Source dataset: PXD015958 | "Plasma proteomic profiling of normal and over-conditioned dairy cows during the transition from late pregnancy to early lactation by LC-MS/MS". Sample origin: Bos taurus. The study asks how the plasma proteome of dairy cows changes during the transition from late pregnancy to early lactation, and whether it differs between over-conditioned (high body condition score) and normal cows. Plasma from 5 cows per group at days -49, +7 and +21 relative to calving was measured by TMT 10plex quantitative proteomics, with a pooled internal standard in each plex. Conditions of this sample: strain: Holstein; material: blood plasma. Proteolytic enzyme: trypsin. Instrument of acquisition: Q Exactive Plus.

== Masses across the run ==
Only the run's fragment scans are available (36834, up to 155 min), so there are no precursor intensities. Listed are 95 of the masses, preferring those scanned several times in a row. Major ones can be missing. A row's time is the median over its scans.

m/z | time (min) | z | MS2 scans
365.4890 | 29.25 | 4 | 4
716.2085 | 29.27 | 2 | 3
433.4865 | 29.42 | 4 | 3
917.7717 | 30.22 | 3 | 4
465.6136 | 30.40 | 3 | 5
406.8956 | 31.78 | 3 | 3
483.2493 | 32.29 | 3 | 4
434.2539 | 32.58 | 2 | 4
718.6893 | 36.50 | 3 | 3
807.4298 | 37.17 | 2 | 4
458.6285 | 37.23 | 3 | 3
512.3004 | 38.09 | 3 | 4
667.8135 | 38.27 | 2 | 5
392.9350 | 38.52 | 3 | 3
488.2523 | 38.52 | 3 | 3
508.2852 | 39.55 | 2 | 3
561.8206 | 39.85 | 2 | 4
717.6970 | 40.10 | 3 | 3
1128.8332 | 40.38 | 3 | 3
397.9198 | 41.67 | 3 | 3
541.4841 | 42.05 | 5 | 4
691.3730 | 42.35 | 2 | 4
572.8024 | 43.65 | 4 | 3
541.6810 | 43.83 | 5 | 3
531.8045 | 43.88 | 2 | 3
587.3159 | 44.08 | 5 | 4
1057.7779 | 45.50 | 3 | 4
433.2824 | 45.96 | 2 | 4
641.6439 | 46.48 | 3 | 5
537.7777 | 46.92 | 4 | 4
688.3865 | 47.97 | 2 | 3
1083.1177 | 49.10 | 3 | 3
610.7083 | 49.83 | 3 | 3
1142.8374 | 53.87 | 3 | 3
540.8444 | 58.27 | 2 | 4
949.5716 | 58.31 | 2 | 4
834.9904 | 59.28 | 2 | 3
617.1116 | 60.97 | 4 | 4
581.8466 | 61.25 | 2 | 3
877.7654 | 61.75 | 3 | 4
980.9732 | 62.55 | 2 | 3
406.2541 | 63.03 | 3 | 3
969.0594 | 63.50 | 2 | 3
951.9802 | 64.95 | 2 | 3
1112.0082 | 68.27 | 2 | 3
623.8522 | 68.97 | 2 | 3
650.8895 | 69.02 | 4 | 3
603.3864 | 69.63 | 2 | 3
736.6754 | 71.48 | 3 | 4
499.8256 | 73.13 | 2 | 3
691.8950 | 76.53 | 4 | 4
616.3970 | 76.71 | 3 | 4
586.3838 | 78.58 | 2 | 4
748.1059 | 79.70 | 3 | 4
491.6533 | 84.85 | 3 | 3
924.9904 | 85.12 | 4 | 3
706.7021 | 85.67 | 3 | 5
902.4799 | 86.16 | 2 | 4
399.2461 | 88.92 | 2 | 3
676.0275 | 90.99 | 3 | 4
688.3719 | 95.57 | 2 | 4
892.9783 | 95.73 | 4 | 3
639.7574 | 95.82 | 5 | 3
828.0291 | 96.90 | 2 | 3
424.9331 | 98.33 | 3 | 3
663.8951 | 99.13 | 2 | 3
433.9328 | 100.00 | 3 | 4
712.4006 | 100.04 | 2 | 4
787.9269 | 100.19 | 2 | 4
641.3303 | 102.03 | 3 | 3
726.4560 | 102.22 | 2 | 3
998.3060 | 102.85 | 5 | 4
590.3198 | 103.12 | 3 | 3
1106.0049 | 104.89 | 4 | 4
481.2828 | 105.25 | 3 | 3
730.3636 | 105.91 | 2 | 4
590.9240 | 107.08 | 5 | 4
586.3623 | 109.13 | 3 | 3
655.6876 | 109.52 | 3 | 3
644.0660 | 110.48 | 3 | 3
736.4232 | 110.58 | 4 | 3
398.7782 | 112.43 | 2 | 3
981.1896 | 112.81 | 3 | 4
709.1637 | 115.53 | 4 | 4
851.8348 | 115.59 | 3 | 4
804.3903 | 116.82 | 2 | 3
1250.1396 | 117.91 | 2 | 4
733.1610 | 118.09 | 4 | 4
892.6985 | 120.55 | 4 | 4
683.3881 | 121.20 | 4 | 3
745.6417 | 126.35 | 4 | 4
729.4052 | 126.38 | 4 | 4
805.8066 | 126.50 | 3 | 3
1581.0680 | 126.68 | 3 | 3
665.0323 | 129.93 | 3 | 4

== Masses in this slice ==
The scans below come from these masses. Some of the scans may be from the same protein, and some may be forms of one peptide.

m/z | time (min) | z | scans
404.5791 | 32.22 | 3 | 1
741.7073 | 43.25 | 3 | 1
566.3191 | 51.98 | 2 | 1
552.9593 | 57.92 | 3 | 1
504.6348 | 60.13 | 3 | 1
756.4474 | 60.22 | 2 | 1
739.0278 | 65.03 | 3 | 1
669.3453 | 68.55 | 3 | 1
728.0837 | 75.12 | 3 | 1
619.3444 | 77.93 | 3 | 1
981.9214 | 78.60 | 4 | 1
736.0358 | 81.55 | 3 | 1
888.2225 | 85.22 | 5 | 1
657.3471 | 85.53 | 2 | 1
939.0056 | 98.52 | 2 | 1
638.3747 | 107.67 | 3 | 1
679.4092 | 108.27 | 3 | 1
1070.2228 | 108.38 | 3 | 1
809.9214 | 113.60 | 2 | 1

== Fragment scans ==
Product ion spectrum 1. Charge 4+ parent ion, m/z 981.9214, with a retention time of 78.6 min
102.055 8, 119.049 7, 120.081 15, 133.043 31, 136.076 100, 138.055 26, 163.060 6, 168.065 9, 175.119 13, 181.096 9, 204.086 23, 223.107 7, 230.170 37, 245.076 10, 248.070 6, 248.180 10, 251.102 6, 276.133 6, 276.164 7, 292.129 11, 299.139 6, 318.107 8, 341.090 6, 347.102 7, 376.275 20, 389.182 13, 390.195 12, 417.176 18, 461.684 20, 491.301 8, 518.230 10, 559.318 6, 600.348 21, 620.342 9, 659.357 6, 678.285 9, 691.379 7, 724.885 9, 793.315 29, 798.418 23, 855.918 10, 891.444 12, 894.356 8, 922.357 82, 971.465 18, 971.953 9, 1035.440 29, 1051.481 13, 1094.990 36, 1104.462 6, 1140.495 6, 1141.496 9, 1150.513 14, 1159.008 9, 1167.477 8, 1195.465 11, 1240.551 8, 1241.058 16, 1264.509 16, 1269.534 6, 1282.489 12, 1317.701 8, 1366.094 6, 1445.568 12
Ion assignments:
102.06,imm E
120.08,imm F
133.04,imm C(cam)
136.08,imm Y
175.12,y1
223.11,int. SY-CO
230.17,intact tag
245.08,int. DE
248.07,int. C[+57.0215]S
251.10,int. SY
276.16,y2
292.13,int. YQ
347.10,int. C[+57.0215]AD
390.20,b1
559.32,y7 2+
600.35,y5
659.36,y9 2+
678.29,b3
724.89,y10 2+
793.32,b4
798.42,y11 2+
855.92,y12 2+
891.44,y13 2+
894.36,a5
922.36,b5
971.47,y14 2+
1035.44,b6
1051.48,y15 2+
1094.99,y16 2+
1150.51,y17-NH3 2+
1159.01,y17 2+
1167.48,a7
1195.47,b7
1240.55,y18 2+
1241.06,y18 2+ M+1
1264.51,b8-H2O
1282.49,b8
1317.70,y9
1445.57,b9
Best hit: [+229.1629]-C[+57.0215]QC[+57.0215]DELC[+57.0215]SYYQSC[+57.0215]C[+57.0215]ADFMAEC[+57.0215]K[+229.1629]PQVTR
Probability correct: 99%
Source protein: Vitronectin (VTN, Q3ZBS7)

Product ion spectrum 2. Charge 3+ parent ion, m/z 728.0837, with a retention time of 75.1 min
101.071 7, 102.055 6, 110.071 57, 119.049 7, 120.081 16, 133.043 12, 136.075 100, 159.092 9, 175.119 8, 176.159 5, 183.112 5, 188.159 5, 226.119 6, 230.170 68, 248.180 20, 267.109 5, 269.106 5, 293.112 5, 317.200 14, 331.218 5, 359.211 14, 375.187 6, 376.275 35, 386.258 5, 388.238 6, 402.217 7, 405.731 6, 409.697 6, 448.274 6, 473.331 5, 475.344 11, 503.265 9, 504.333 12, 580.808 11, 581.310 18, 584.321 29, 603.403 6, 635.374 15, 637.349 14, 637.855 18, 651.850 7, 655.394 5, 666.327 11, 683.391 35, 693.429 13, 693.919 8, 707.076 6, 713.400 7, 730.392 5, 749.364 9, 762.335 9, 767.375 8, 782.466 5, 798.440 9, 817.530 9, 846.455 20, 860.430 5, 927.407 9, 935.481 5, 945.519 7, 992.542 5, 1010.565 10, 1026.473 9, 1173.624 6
Ion assignments:
102.06,imm E
110.07,imm H
230.17,intact tag
317.20,b1
376.28,y1
992.54,b8-H2O
1010.57,b8
Best hit: [+229.1629]-SLPPADISDIIHSTEK[+229.1629] via the M+1 peak
Probability correct: 20%
Lower-ranked matches: [+229.1629]-SPTSQEVM[+15.9949]FLTIQVK[+229.1629] 15%
Different peptides fit this precursor.
Source protein: E3 ubiquitin-protein ligase MYCBP2 (MYCBP2, A0AAA9SEE8), if the peptide is right

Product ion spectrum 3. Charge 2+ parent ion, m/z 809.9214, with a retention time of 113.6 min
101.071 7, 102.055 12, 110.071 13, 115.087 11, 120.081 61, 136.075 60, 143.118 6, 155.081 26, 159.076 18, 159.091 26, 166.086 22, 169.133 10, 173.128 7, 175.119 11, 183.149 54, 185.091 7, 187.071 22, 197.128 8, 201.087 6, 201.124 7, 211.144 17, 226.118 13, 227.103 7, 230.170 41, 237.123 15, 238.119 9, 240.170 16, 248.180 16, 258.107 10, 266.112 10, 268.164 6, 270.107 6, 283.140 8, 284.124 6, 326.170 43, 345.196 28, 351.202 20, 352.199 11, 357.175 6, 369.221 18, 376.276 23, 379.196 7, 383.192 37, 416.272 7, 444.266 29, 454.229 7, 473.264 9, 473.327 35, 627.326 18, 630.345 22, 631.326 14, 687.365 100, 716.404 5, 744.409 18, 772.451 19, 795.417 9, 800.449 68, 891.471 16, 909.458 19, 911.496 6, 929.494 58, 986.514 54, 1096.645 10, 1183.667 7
Ion assignments:
102.06,imm E
120.08,imm F
159.09,imm W
166.09,y1
230.17,intact tag
237.12,y2
258.11,int. DAA
266.11,int. EGP-H2O
268.16,int. GPI
284.12,int. EGP
326.17,int. PID
345.20,b1
357.18,int. GIEG
383.19,int. GPID
416.27,a2
444.27,b2
630.35,b3
687.37,b4
772.45,a5
800.45,b5
929.49,b6
986.51,b7
Best hit: [+229.1629]-DVWGIEGPIDAAF
Probability correct: 99%
Source protein: Vitronectin (VTN, Q3ZBS7)

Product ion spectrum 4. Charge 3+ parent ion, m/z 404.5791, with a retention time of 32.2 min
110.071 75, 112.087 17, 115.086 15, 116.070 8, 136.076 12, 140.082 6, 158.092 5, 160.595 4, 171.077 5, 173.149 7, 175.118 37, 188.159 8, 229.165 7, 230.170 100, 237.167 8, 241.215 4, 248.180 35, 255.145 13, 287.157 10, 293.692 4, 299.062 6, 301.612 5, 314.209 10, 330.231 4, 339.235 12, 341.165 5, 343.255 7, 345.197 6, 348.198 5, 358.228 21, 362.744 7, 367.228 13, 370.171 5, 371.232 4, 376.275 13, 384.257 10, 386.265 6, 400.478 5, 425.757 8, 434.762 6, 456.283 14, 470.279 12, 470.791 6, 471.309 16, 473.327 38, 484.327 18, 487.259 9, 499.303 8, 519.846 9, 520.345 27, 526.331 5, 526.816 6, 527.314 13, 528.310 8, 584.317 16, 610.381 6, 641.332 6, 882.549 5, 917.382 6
Ion assignments:
112.09,imm R-NH3
158.09,y1-NH3
175.12,y1
230.17,intact tag
314.21,b4 2+
386.27,b1
425.76,b7-H2O 2+
434.76,b7 2+
487.26,y5
584.32,y6
610.38,b4-NH3
Best hit: [+229.1629]-RVAAPGSPAR via the M+1 peak
Probability correct: 70%
Source protein: Zinc finger protein 469 (ZNF469, A0AAA9SMI1), if the peptide is right

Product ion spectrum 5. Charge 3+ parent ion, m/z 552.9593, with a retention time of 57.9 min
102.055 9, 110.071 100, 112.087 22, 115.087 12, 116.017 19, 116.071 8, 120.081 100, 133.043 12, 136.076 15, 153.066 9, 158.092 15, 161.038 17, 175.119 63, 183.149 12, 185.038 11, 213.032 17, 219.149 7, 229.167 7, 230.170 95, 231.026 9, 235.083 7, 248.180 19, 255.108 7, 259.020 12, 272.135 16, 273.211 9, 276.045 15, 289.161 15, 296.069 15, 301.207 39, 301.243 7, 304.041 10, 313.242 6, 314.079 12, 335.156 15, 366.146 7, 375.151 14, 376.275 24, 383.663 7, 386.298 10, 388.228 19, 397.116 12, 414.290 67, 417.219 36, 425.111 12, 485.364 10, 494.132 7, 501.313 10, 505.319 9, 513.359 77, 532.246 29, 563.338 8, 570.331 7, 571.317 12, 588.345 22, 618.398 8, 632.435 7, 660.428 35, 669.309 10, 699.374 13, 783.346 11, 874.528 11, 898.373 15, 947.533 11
Ion assignments:
110.07,imm H
112.09,imm R-NH3
120.08,imm F
158.09,y1-NH3
175.12,y1
230.17,intact tag
273.21,a1
301.21,b1
335.16,y5 2+
383.66,y6-NH3 2+
386.30,a2
414.29,b2
417.22,y3
485.36,a3
513.36,b3
532.25,y4
632.44,a4
660.43,b4
669.31,y5
783.35,y6
874.53,b6
898.37,y7
Best hit: [+229.1629]-ALVFVDNHDNQR
Probability correct: 98%
Source protein: Alpha-amylase (AMY2A, Q3MHH8)

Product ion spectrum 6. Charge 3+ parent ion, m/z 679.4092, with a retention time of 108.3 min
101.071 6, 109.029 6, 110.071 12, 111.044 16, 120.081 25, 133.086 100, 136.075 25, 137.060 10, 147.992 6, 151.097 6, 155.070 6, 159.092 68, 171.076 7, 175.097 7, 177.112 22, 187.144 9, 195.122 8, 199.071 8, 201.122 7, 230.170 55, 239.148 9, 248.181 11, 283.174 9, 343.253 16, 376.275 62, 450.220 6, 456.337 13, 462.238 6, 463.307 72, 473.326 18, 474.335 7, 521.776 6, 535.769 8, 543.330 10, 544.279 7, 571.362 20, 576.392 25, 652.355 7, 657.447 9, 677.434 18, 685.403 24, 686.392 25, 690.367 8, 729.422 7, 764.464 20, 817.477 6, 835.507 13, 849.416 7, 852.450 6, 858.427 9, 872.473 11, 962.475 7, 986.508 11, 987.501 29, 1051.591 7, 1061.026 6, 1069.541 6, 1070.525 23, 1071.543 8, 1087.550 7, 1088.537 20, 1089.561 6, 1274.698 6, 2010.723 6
Ion assignments:
120.08,imm F
230.17,intact tag
343.25,b1
376.28,y1
456.34,b2
463.31,y2
571.36,b3
Best hit: [+229.1629]-LIDIGVAGFRIDASK[+229.1629] via the M+3 peak
Probability correct: 45%
Source protein: Alpha-amylase (AMY2A, Q3MHH8), if the peptide is right

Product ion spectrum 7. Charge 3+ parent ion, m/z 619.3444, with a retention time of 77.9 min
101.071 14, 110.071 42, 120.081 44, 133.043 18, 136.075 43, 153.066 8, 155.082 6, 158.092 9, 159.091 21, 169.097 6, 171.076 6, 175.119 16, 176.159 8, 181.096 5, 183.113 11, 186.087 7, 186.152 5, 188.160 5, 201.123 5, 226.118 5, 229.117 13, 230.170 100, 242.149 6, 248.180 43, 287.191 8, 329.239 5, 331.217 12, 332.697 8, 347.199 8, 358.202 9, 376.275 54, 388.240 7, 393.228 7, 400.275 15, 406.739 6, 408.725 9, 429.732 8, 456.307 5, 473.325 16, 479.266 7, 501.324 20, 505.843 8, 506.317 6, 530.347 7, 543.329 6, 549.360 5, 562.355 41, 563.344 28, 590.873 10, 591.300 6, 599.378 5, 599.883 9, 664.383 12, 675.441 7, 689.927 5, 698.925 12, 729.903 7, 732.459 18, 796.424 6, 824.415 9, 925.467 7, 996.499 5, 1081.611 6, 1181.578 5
Ion assignments:
101.07,imm Q
133.04,imm C(cam)
136.08,imm Y
159.09,imm W
230.17,intact tag
287.19,b1
376.28,y1
400.28,b2
562.36,y2
563.34,b3
664.38,b4
675.44,y3
732.46,y4
796.42,a5
824.42,b5
925.47,b6
996.50,b7
1181.58,b9
Best hit: [+229.1629]-GLYTC[+57.0215]TAQGIWK[+229.1629]
Probability correct: 99%
Source protein: Complement C1r subcomponent (C1R, A0A3Q1MGP1)

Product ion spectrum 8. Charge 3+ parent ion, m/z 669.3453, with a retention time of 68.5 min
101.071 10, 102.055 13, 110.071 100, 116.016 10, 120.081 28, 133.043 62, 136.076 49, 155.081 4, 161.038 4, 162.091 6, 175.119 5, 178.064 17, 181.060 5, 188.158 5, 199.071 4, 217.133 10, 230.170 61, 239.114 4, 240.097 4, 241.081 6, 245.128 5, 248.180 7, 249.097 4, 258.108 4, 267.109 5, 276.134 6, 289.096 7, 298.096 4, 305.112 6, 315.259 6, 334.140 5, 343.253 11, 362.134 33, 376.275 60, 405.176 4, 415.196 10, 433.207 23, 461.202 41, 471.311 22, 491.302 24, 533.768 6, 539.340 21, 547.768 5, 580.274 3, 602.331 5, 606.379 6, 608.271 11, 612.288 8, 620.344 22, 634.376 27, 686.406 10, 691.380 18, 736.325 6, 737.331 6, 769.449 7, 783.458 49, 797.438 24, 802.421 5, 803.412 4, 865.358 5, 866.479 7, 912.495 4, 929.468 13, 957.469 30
Ion assignments:
101.07,imm Q
102.06,imm E
110.07,imm H
120.08,imm F
133.04,imm C(cam)
136.08,imm Y
217.13,int. PF-CO
230.17,intact tag
239.11,int. HE-CO
245.13,int. PF
249.10,int. HE-H2O
267.11,int. HE
298.10,int. C[+57.0215]H
315.26,a1
343.25,b1
376.28,y1
471.31,b2
539.34,y2
547.77,b6 2+
606.38,a3
612.29,b7 2+
634.38,b3
686.41,y3
783.46,y4
797.44,b4
912.50,y5
929.47,a5
957.47,b5
Best hit: [+229.1629]-IQYYC[+57.0215]HEPFYK[+229.1629]
Probability correct: 99%
Source protein: Complement C1r subcomponent (C1R, A0A3Q1MGP1)

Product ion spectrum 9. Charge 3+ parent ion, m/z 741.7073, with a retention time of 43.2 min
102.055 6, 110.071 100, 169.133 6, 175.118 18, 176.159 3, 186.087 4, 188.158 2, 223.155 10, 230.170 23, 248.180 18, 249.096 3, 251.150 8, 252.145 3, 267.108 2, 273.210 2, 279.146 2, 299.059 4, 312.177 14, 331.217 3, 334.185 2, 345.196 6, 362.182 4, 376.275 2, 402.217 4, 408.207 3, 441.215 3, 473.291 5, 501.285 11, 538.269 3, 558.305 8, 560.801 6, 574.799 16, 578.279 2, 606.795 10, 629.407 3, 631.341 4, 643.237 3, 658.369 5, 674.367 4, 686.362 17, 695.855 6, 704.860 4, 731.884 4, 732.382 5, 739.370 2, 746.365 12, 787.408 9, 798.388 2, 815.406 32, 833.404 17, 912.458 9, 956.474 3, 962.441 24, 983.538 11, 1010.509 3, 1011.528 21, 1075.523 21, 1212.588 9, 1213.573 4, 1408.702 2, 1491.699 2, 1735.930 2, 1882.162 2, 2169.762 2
Ion assignments:
102.06,imm E
110.07,imm H
175.12,y1
186.09,int. GQ
223.16,int. HL-CO
230.17,intact tag
249.10,int. HE-H2O
251.15,int. HL
267.11,int. HE
312.18,y2
334.19,int. PVH
345.20,b1
402.22,b2
441.22,y3
473.29,a3
501.29,b3
538.27,y9 2+
558.31,b4
574.80,b9 2+
578.28,y4
606.80,y10 2+
631.34,b10 2+
658.37,a5
686.36,b5
695.86,b11 2+
704.86,y12 2+
739.37,b12 2+
746.37,y6
787.41,a6
798.39,b6-NH3
815.41,b6
833.40,y7
912.46,b7
956.47,b16 2+
962.44,y8
983.54,a8
1011.53,b8
1075.52,y9
1212.59,y10
1408.70,y12
Best hit: [+229.1629]-DGVGQEPVHLESPAHEHR
Probability correct: 99%
Source protein: Alpha-1B-glycoprotein (A1BG, Q2KJF1)

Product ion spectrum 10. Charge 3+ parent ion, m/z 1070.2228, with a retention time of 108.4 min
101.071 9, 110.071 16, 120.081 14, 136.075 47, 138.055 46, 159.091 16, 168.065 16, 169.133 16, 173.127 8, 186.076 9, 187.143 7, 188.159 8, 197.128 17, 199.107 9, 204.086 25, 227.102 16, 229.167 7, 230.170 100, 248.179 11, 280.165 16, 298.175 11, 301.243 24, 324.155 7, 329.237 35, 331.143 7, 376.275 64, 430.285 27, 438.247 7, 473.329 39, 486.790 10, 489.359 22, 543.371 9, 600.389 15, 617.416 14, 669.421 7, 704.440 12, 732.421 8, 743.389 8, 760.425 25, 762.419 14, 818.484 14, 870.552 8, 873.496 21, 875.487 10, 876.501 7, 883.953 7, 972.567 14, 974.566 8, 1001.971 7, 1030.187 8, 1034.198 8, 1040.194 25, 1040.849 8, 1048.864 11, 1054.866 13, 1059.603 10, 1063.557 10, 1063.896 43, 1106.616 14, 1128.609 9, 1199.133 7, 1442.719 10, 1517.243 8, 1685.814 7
Ion assignments:
120.08,imm F
136.08,imm Y
159.09,imm W
230.17,intact tag
331.14,int. IGC[+57.0215]
376.28,y1
489.36,y2
732.42,a5
760.43,b5
873.50,b6
972.57,b7
1059.60,b8
Best hit: [+229.1629]-W[+15.9949]VATGIVSWGIGC[+57.0215]GEGYGFYTNVLK[+229.1629]
Probability correct: 35%
Source protein: Complement C1r subcomponent (C1R, A0A3Q1MGP1), if the peptide is right

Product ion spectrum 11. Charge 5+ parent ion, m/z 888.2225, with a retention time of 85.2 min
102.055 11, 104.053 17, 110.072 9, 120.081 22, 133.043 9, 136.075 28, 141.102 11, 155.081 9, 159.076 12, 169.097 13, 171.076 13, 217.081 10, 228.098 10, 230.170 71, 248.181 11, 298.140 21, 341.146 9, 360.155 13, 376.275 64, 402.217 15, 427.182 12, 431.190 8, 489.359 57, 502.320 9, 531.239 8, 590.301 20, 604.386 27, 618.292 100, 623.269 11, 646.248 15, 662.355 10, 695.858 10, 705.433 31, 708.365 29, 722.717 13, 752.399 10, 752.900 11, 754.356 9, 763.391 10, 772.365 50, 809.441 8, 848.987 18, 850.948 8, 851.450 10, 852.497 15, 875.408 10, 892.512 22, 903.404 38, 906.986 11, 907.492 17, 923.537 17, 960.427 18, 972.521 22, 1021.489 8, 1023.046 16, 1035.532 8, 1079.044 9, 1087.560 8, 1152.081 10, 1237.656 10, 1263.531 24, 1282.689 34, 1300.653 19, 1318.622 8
Ion assignments:
102.06,imm E
104.05,imm M
120.08,imm F
133.04,imm C(cam)
141.10,int. PA-CO
155.08,int. PG
159.08,int. GT
169.10,int. PA
217.08,int. SE
230.17,intact tag
298.14,int. PAE
360.16,int. PFD
376.28,y1
402.22,b2
427.18,int. PAEE
431.19,int. PFDA
489.36,y2
502.32,int. SGK[+229.1629]
590.30,a4
604.39,y3
618.29,b4
705.43,y4
754.36,b6-H2O
772.37,b6
848.99,y11 2+
852.50,y5
875.41,a7
892.51,y12 2+
903.40,b7
923.54,y6
960.43,b8
972.52,y13 2+
1023.05,y14 2+
1079.04,y15-NH3 2+
1087.56,y15 2+
1152.08,y16 2+
1263.53,b11
1282.69,y9
1300.65,y19 2+
Best hit: [+229.1629]-GDSEPGMGTSDLGTSESPAEEETC[+57.0215]SGK[+229.1629]PFDAFTDLK[+229.1629]
Probability correct: 99%
Source protein: Vitronectin (VTN, Q3ZBS7)

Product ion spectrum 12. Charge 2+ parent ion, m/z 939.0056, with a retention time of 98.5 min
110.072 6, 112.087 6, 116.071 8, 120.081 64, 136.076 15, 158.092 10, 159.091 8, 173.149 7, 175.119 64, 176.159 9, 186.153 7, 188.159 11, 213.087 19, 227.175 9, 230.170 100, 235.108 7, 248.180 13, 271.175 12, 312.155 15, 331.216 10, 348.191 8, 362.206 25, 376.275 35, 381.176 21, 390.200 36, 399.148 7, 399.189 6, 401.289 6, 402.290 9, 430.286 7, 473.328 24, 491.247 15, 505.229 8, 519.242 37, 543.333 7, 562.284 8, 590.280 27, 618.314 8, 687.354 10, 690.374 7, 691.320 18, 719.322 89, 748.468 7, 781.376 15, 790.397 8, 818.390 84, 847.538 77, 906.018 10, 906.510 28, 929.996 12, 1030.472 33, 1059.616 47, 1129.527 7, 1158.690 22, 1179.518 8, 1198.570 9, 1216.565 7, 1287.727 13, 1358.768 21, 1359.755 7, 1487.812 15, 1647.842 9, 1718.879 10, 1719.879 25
Ion assignments:
112.09,imm R-NH3
120.08,imm F
158.09,y1-NH3
175.12,y1
213.09,int. PD
227.18,int. LL
230.17,intact tag
235.11,int. SF
271.18,y2-NH3
312.16,int. VPD
348.19,int. SFL
362.21,a1
390.20,b1
399.19,int. PDVS
401.29,y3
491.25,a2
519.24,b2
562.28,a3
590.28,b3
719.32,b4
748.47,y6
790.40,a5
818.39,b5
847.54,y7
930.00,p-H2O 2+
1030.47,b7
1059.62,y9
1129.53,b8
1158.69,y10
1198.57,b9-H2O
1216.57,b9
1287.73,y11
1358.77,y12
1487.81,y13
Best hit: [+229.1629]-C[+57.0215]EAEVPDVSFLLLR
Probability correct: 99%
Source protein: Alpha-1B-glycoprotein (A1BG, Q2KJF1)

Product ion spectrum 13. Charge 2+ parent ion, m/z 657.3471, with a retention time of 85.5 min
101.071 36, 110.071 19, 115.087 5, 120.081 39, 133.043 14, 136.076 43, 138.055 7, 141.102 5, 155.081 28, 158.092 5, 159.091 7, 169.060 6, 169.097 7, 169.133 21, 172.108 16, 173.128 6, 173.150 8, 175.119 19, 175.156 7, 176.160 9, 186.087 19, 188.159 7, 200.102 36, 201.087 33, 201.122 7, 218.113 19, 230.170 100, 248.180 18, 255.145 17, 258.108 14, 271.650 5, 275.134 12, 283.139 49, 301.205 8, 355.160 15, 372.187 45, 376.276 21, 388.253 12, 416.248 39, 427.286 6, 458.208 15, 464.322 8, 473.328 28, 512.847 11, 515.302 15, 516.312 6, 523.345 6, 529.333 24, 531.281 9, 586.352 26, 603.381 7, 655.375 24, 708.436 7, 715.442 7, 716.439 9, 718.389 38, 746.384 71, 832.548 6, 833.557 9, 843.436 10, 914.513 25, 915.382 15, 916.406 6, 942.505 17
Ion assignments:
101.07,imm Q
133.04,imm C(cam)
159.09,imm W
200.10,y2-H2O
201.09,y2-NH3
218.11,y2
230.17,intact tag
258.11,y3-NH3
275.13,y3
283.14,int. PGQ
355.16,y4-NH3
372.19,y4
388.25,a1
416.25,b1
529.33,b2
586.35,b3
718.39,a4
746.38,b4
843.44,b5
914.51,a6
942.51,b6
Best hit: [+229.1629]-WLGC[+57.0215]PVPGQA
Probability correct: 99%
Source protein: Vitronectin (VTN, Q3ZBS7)

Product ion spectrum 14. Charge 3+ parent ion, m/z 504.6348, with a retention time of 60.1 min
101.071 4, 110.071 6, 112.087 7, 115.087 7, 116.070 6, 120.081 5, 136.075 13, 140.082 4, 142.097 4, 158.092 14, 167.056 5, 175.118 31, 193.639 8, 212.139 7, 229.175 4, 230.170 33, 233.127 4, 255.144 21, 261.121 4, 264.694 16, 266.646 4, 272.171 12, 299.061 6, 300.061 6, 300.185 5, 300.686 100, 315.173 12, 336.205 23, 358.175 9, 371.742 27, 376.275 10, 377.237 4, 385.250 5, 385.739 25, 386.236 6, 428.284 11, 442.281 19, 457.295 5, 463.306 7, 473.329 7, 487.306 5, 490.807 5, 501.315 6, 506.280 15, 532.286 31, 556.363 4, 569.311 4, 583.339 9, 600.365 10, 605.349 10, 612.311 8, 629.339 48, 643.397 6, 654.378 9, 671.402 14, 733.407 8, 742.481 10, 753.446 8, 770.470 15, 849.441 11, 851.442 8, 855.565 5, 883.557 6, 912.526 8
Ion assignments:
112.09,imm R-NH3
136.08,imm Y
158.09,y1-NH3
175.12,y1
193.64,b1 2+
230.17,intact tag
233.13,int. PY-CO
255.14,y2-NH3
261.12,int. PY
266.65,y4 2+
272.17,y2
300.69,b3 2+
315.17,y5 2+
336.21,b4 2+
358.18,int. PPY
385.74,b5 2+
442.28,b6 2+
490.81,b7 2+
532.29,y4
583.34,b3-NH3
600.37,b3
612.31,y5-NH3
629.34,y5
654.38,b4-NH3
671.40,b4
742.48,a5
753.45,b5-NH3
770.47,b5
883.56,b6
912.53,y8
Best hit: [+229.1629]-RVDAVIPPYPR
Probability correct: 99%
Source protein: Vitronectin (VTN, Q3ZBS7)

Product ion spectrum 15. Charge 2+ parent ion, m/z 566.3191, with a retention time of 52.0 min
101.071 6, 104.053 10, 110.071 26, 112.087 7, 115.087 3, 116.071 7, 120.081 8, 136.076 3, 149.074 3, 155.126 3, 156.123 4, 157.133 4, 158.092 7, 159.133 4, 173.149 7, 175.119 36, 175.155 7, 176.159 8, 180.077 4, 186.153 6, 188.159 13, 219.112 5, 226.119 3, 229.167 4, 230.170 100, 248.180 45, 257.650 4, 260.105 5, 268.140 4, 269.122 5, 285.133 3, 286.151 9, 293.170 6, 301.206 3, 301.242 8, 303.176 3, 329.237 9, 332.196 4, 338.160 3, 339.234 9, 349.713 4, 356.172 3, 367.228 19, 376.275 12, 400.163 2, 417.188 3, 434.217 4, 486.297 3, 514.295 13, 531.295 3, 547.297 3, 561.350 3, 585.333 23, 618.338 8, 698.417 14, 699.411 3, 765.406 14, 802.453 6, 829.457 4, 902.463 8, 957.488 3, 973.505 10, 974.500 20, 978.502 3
Ion assignments:
101.07,imm Q
104.05,imm M
110.07,imm H
112.09,imm R-NH3
120.08,imm F
158.09,y1-NH3
175.12,y1
230.17,intact tag
286.15,y2-NH3
303.18,y2
332.20,int. FAL
339.23,a1
349.71,b4 2+
367.23,b1
417.19,y3-NH3
434.22,y3
486.30,a2
514.30,b2
547.30,y4
585.33,b3
618.34,y5
698.42,b4
765.41,y6
829.46,b5
Best hit: [+229.1629]-HFALMQR
Probability correct: 99%
Source protein: Vitronectin (VTN, Q3ZBS7)

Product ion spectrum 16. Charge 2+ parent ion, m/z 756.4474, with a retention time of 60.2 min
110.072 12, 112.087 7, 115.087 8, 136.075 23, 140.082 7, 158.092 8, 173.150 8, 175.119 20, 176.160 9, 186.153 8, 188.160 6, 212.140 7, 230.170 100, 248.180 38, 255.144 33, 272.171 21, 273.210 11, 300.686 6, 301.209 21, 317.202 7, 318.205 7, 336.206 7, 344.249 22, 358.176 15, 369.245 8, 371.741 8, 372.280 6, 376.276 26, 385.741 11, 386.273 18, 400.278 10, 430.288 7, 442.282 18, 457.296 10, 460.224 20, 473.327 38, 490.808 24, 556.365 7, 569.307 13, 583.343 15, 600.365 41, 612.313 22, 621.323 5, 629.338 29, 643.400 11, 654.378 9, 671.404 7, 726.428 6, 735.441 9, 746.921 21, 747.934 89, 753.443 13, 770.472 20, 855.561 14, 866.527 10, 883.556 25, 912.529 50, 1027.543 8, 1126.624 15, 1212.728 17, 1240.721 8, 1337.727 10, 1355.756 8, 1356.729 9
The same neutral mass as scan 14, at another charge and at about the same time. The peaks in common include scan 14's b5 2+, b6, b6 2+, b7 2+, y1, y2, y5 and y8.
Ion assignments:
112.09,imm R-NH3
136.08,imm Y
158.09,y1-NH3
175.12,y1
230.17,intact tag
255.14,y2-NH3
272.17,y2
358.18,int. PPY
385.74,b5 2+
386.27,b1
442.28,b6 2+
490.81,b7 2+
583.34,b3-NH3
600.37,b3
612.31,y5-NH3
629.34,y5
654.38,b4-NH3
671.40,b4
747.93,p-NH3 2+
753.44,b5-NH3
770.47,b5
855.56,a6
866.53,b6-NH3
883.56,b6
912.53,y8
1126.62,y10
1212.73,a9
1240.72,b9
Best hit: [+229.1629]-RVDAVIPPYPR
Probability correct: 99%
Source protein: Vitronectin (VTN, Q3ZBS7)

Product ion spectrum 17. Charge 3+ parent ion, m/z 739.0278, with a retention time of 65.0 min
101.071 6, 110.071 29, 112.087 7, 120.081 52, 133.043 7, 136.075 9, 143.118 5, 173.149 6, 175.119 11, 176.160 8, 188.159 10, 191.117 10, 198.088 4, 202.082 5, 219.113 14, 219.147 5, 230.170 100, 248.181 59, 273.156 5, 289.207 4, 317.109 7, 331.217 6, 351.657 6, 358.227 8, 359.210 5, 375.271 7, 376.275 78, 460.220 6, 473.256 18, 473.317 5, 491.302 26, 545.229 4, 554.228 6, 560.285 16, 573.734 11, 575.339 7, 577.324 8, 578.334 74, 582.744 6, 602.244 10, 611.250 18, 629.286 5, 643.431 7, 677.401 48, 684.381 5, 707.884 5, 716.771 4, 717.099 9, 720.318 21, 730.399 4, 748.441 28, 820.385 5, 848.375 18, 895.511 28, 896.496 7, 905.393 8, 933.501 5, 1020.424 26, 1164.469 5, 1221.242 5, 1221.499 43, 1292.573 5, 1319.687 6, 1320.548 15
Ion assignments:
101.07,imm Q
120.08,imm F
133.04,imm C(cam)
191.12,int. FA-CO
202.08,int. SGG
219.11,int. FA
230.17,intact tag
317.11,int. GDSG
358.23,b1
376.28,y1
473.26,b2
491.30,y2
560.29,b3
578.33,y3
677.40,y4
720.32,b4
748.44,y5
820.39,a5
848.38,b5
895.51,y6
905.39,b6
1020.42,b7
1164.47,b9
1221.50,b10
Best hit: [+229.1629]-QDSC[+57.0215]QGDSGGVFAVSDK[+229.1629]
Probability correct: 99%
Source protein: Complement C1r subcomponent (C1R, A0A3Q1MGP1)

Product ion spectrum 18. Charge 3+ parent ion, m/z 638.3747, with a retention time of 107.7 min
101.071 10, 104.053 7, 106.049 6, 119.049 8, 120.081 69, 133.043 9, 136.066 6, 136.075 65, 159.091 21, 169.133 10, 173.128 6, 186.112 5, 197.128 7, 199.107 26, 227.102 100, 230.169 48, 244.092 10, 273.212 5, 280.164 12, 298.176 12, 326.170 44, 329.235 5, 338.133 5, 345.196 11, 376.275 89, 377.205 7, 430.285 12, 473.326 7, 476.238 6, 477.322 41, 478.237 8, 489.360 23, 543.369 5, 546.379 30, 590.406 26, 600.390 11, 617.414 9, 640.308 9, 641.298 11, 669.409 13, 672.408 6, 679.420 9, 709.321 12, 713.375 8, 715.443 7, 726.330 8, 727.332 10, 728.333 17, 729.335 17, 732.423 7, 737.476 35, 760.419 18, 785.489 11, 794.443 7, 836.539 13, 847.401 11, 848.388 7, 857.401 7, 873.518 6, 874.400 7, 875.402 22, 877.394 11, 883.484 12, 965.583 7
Ion assignments:
101.07,imm Q
230.17,intact tag
376.28,y1
430.29,b2
489.36,y2
590.41,y3
732.42,y11-H2O 2+
Best hit: [+229.1629]-SLSPNHNTLQTLK[+229.1629] via the M+2 peak
Probability correct: 25%
Source protein: E3 ubiquitin-protein ligase MYCBP2 (MYCBP2, A0AAA9SEE8), if the peptide is right

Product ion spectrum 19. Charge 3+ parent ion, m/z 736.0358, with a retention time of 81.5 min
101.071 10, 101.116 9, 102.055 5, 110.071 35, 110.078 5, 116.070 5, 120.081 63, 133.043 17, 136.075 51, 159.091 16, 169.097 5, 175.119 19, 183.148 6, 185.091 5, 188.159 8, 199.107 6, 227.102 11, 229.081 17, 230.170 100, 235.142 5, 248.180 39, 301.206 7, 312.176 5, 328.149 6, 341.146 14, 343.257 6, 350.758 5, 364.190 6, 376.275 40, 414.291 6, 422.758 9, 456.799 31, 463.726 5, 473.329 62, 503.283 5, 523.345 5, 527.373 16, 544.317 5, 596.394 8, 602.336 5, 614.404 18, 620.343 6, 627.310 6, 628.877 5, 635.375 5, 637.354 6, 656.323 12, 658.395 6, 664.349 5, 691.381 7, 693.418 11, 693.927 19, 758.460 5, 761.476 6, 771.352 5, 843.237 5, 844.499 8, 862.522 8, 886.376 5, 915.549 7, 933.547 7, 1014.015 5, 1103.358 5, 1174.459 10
Ion assignments:
101.07,imm Q
110.07,imm H
120.08,imm F
133.04,imm C(cam)
159.09,imm W
175.12,y1
230.17,intact tag
301.21,b1
312.18,y2
414.29,b2
527.37,b3
596.39,b4-H2O
614.40,b4
656.32,y5
761.48,b5
771.35,y6
844.50,b6-H2O
862.52,b6
886.38,y7
915.55,b7-H2O
933.55,b7
1174.46,y9
Best hit: [+229.1629]-ALLSFTAVC[+57.0215]QDDGTWHR
Probability correct: 99%
Source protein: Complement C1r subcomponent (C1R, A0A3Q1MGP1)

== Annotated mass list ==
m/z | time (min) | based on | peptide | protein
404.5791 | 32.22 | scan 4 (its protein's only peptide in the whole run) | [+229.1629]-RVAAPGSPAR via the M+1 peak (uncertain) | ZNF469, if the peptide is right (rests on one peptide)
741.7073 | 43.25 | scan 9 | [+229.1629]-DGVGQEPVHLESPAHEHR | A1BG
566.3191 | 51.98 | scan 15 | [+229.1629]-HFALMQR | VTN
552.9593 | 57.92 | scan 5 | [+229.1629]-ALVFVDNHDNQR | AMY2A
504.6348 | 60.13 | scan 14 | [+229.1629]-RVDAVIPPYPR | VTN
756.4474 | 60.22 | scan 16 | [+229.1629]-RVDAVIPPYPR | VTN
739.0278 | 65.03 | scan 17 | [+229.1629]-QDSC[+57.0215]QGDSGGVFAVSDK[+229.1629] | C1R
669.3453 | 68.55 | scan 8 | [+229.1629]-IQYYC[+57.0215]HEPFYK[+229.1629] | C1R
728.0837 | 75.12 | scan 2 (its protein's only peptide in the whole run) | [+229.1629]-SLPPADISDIIHSTEK[+229.1629] via the M+1 peak (only a guess) | MYCBP2, if the peptide is right (rests on one peptide)
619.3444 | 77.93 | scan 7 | [+229.1629]-GLYTC[+57.0215]TAQGIWK[+229.1629] | C1R
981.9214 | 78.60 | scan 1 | [+229.1629]-C[+57.0215]QC[+57.0215]DELC[+57.0215]SYYQSC[+57.0215]C[+57.0215]ADFMAEC[+57.0215]K[+229.1629]PQVTR | VTN
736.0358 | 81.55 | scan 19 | [+229.1629]-ALLSFTAVC[+57.0215]QDDGTWHR | C1R
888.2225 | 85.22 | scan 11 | [+229.1629]-GDSEPGMGTSDLGTSESPAEEETC[+57.0215]SGK[+229.1629]PFDAFTDLK[+229.1629] | VTN
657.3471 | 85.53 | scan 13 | [+229.1629]-WLGC[+57.0215]PVPGQA | VTN
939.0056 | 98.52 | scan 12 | [+229.1629]-C[+57.0215]EAEVPDVSFLLLR | A1BG
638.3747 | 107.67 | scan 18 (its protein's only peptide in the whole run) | [+229.1629]-SLSPNHNTLQTLK[+229.1629] via the M+2 peak (only a guess) | MYCBP2, if the peptide is right (rests on one peptide)
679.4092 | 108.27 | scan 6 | [+229.1629]-LIDIGVAGFRIDASK[+229.1629] via the M+3 peak (only a guess) | AMY2A, if the peptide is right
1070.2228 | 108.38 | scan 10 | [+229.1629]-W[+15.9949]VATGIVSWGIGC[+57.0215]GEGYGFYTNVLK[+229.1629] (only a guess) | C1R, if the peptide is right
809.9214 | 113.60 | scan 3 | [+229.1629]-DVWGIEGPIDAAF | VTN

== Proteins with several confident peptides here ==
- Scans 1, 3, 11, 13, 14, 15 and 16: 6 peptides of Vitronectin (VTN, Q3ZBS7). These scans cover residues 38-64, 129-164, 194-206, 300-306, 451-461 and 467-476 of its 476 residues.
- Scans 7, 8, 17 and 19: 4 peptides of Complement C1r subcomponent (C1R, A0A3Q1MGP1). These scans cover residues 364-380, 416-426, 439-450 and 661-677 of its 719 residues. Scan 10 may belong here too.
- Scans 9 and 12: 2 peptides of Alpha-1B-glycoprotein (A1BG, Q2KJF1). These scans cover residues 63-80 and 431-444 of its 503 residues.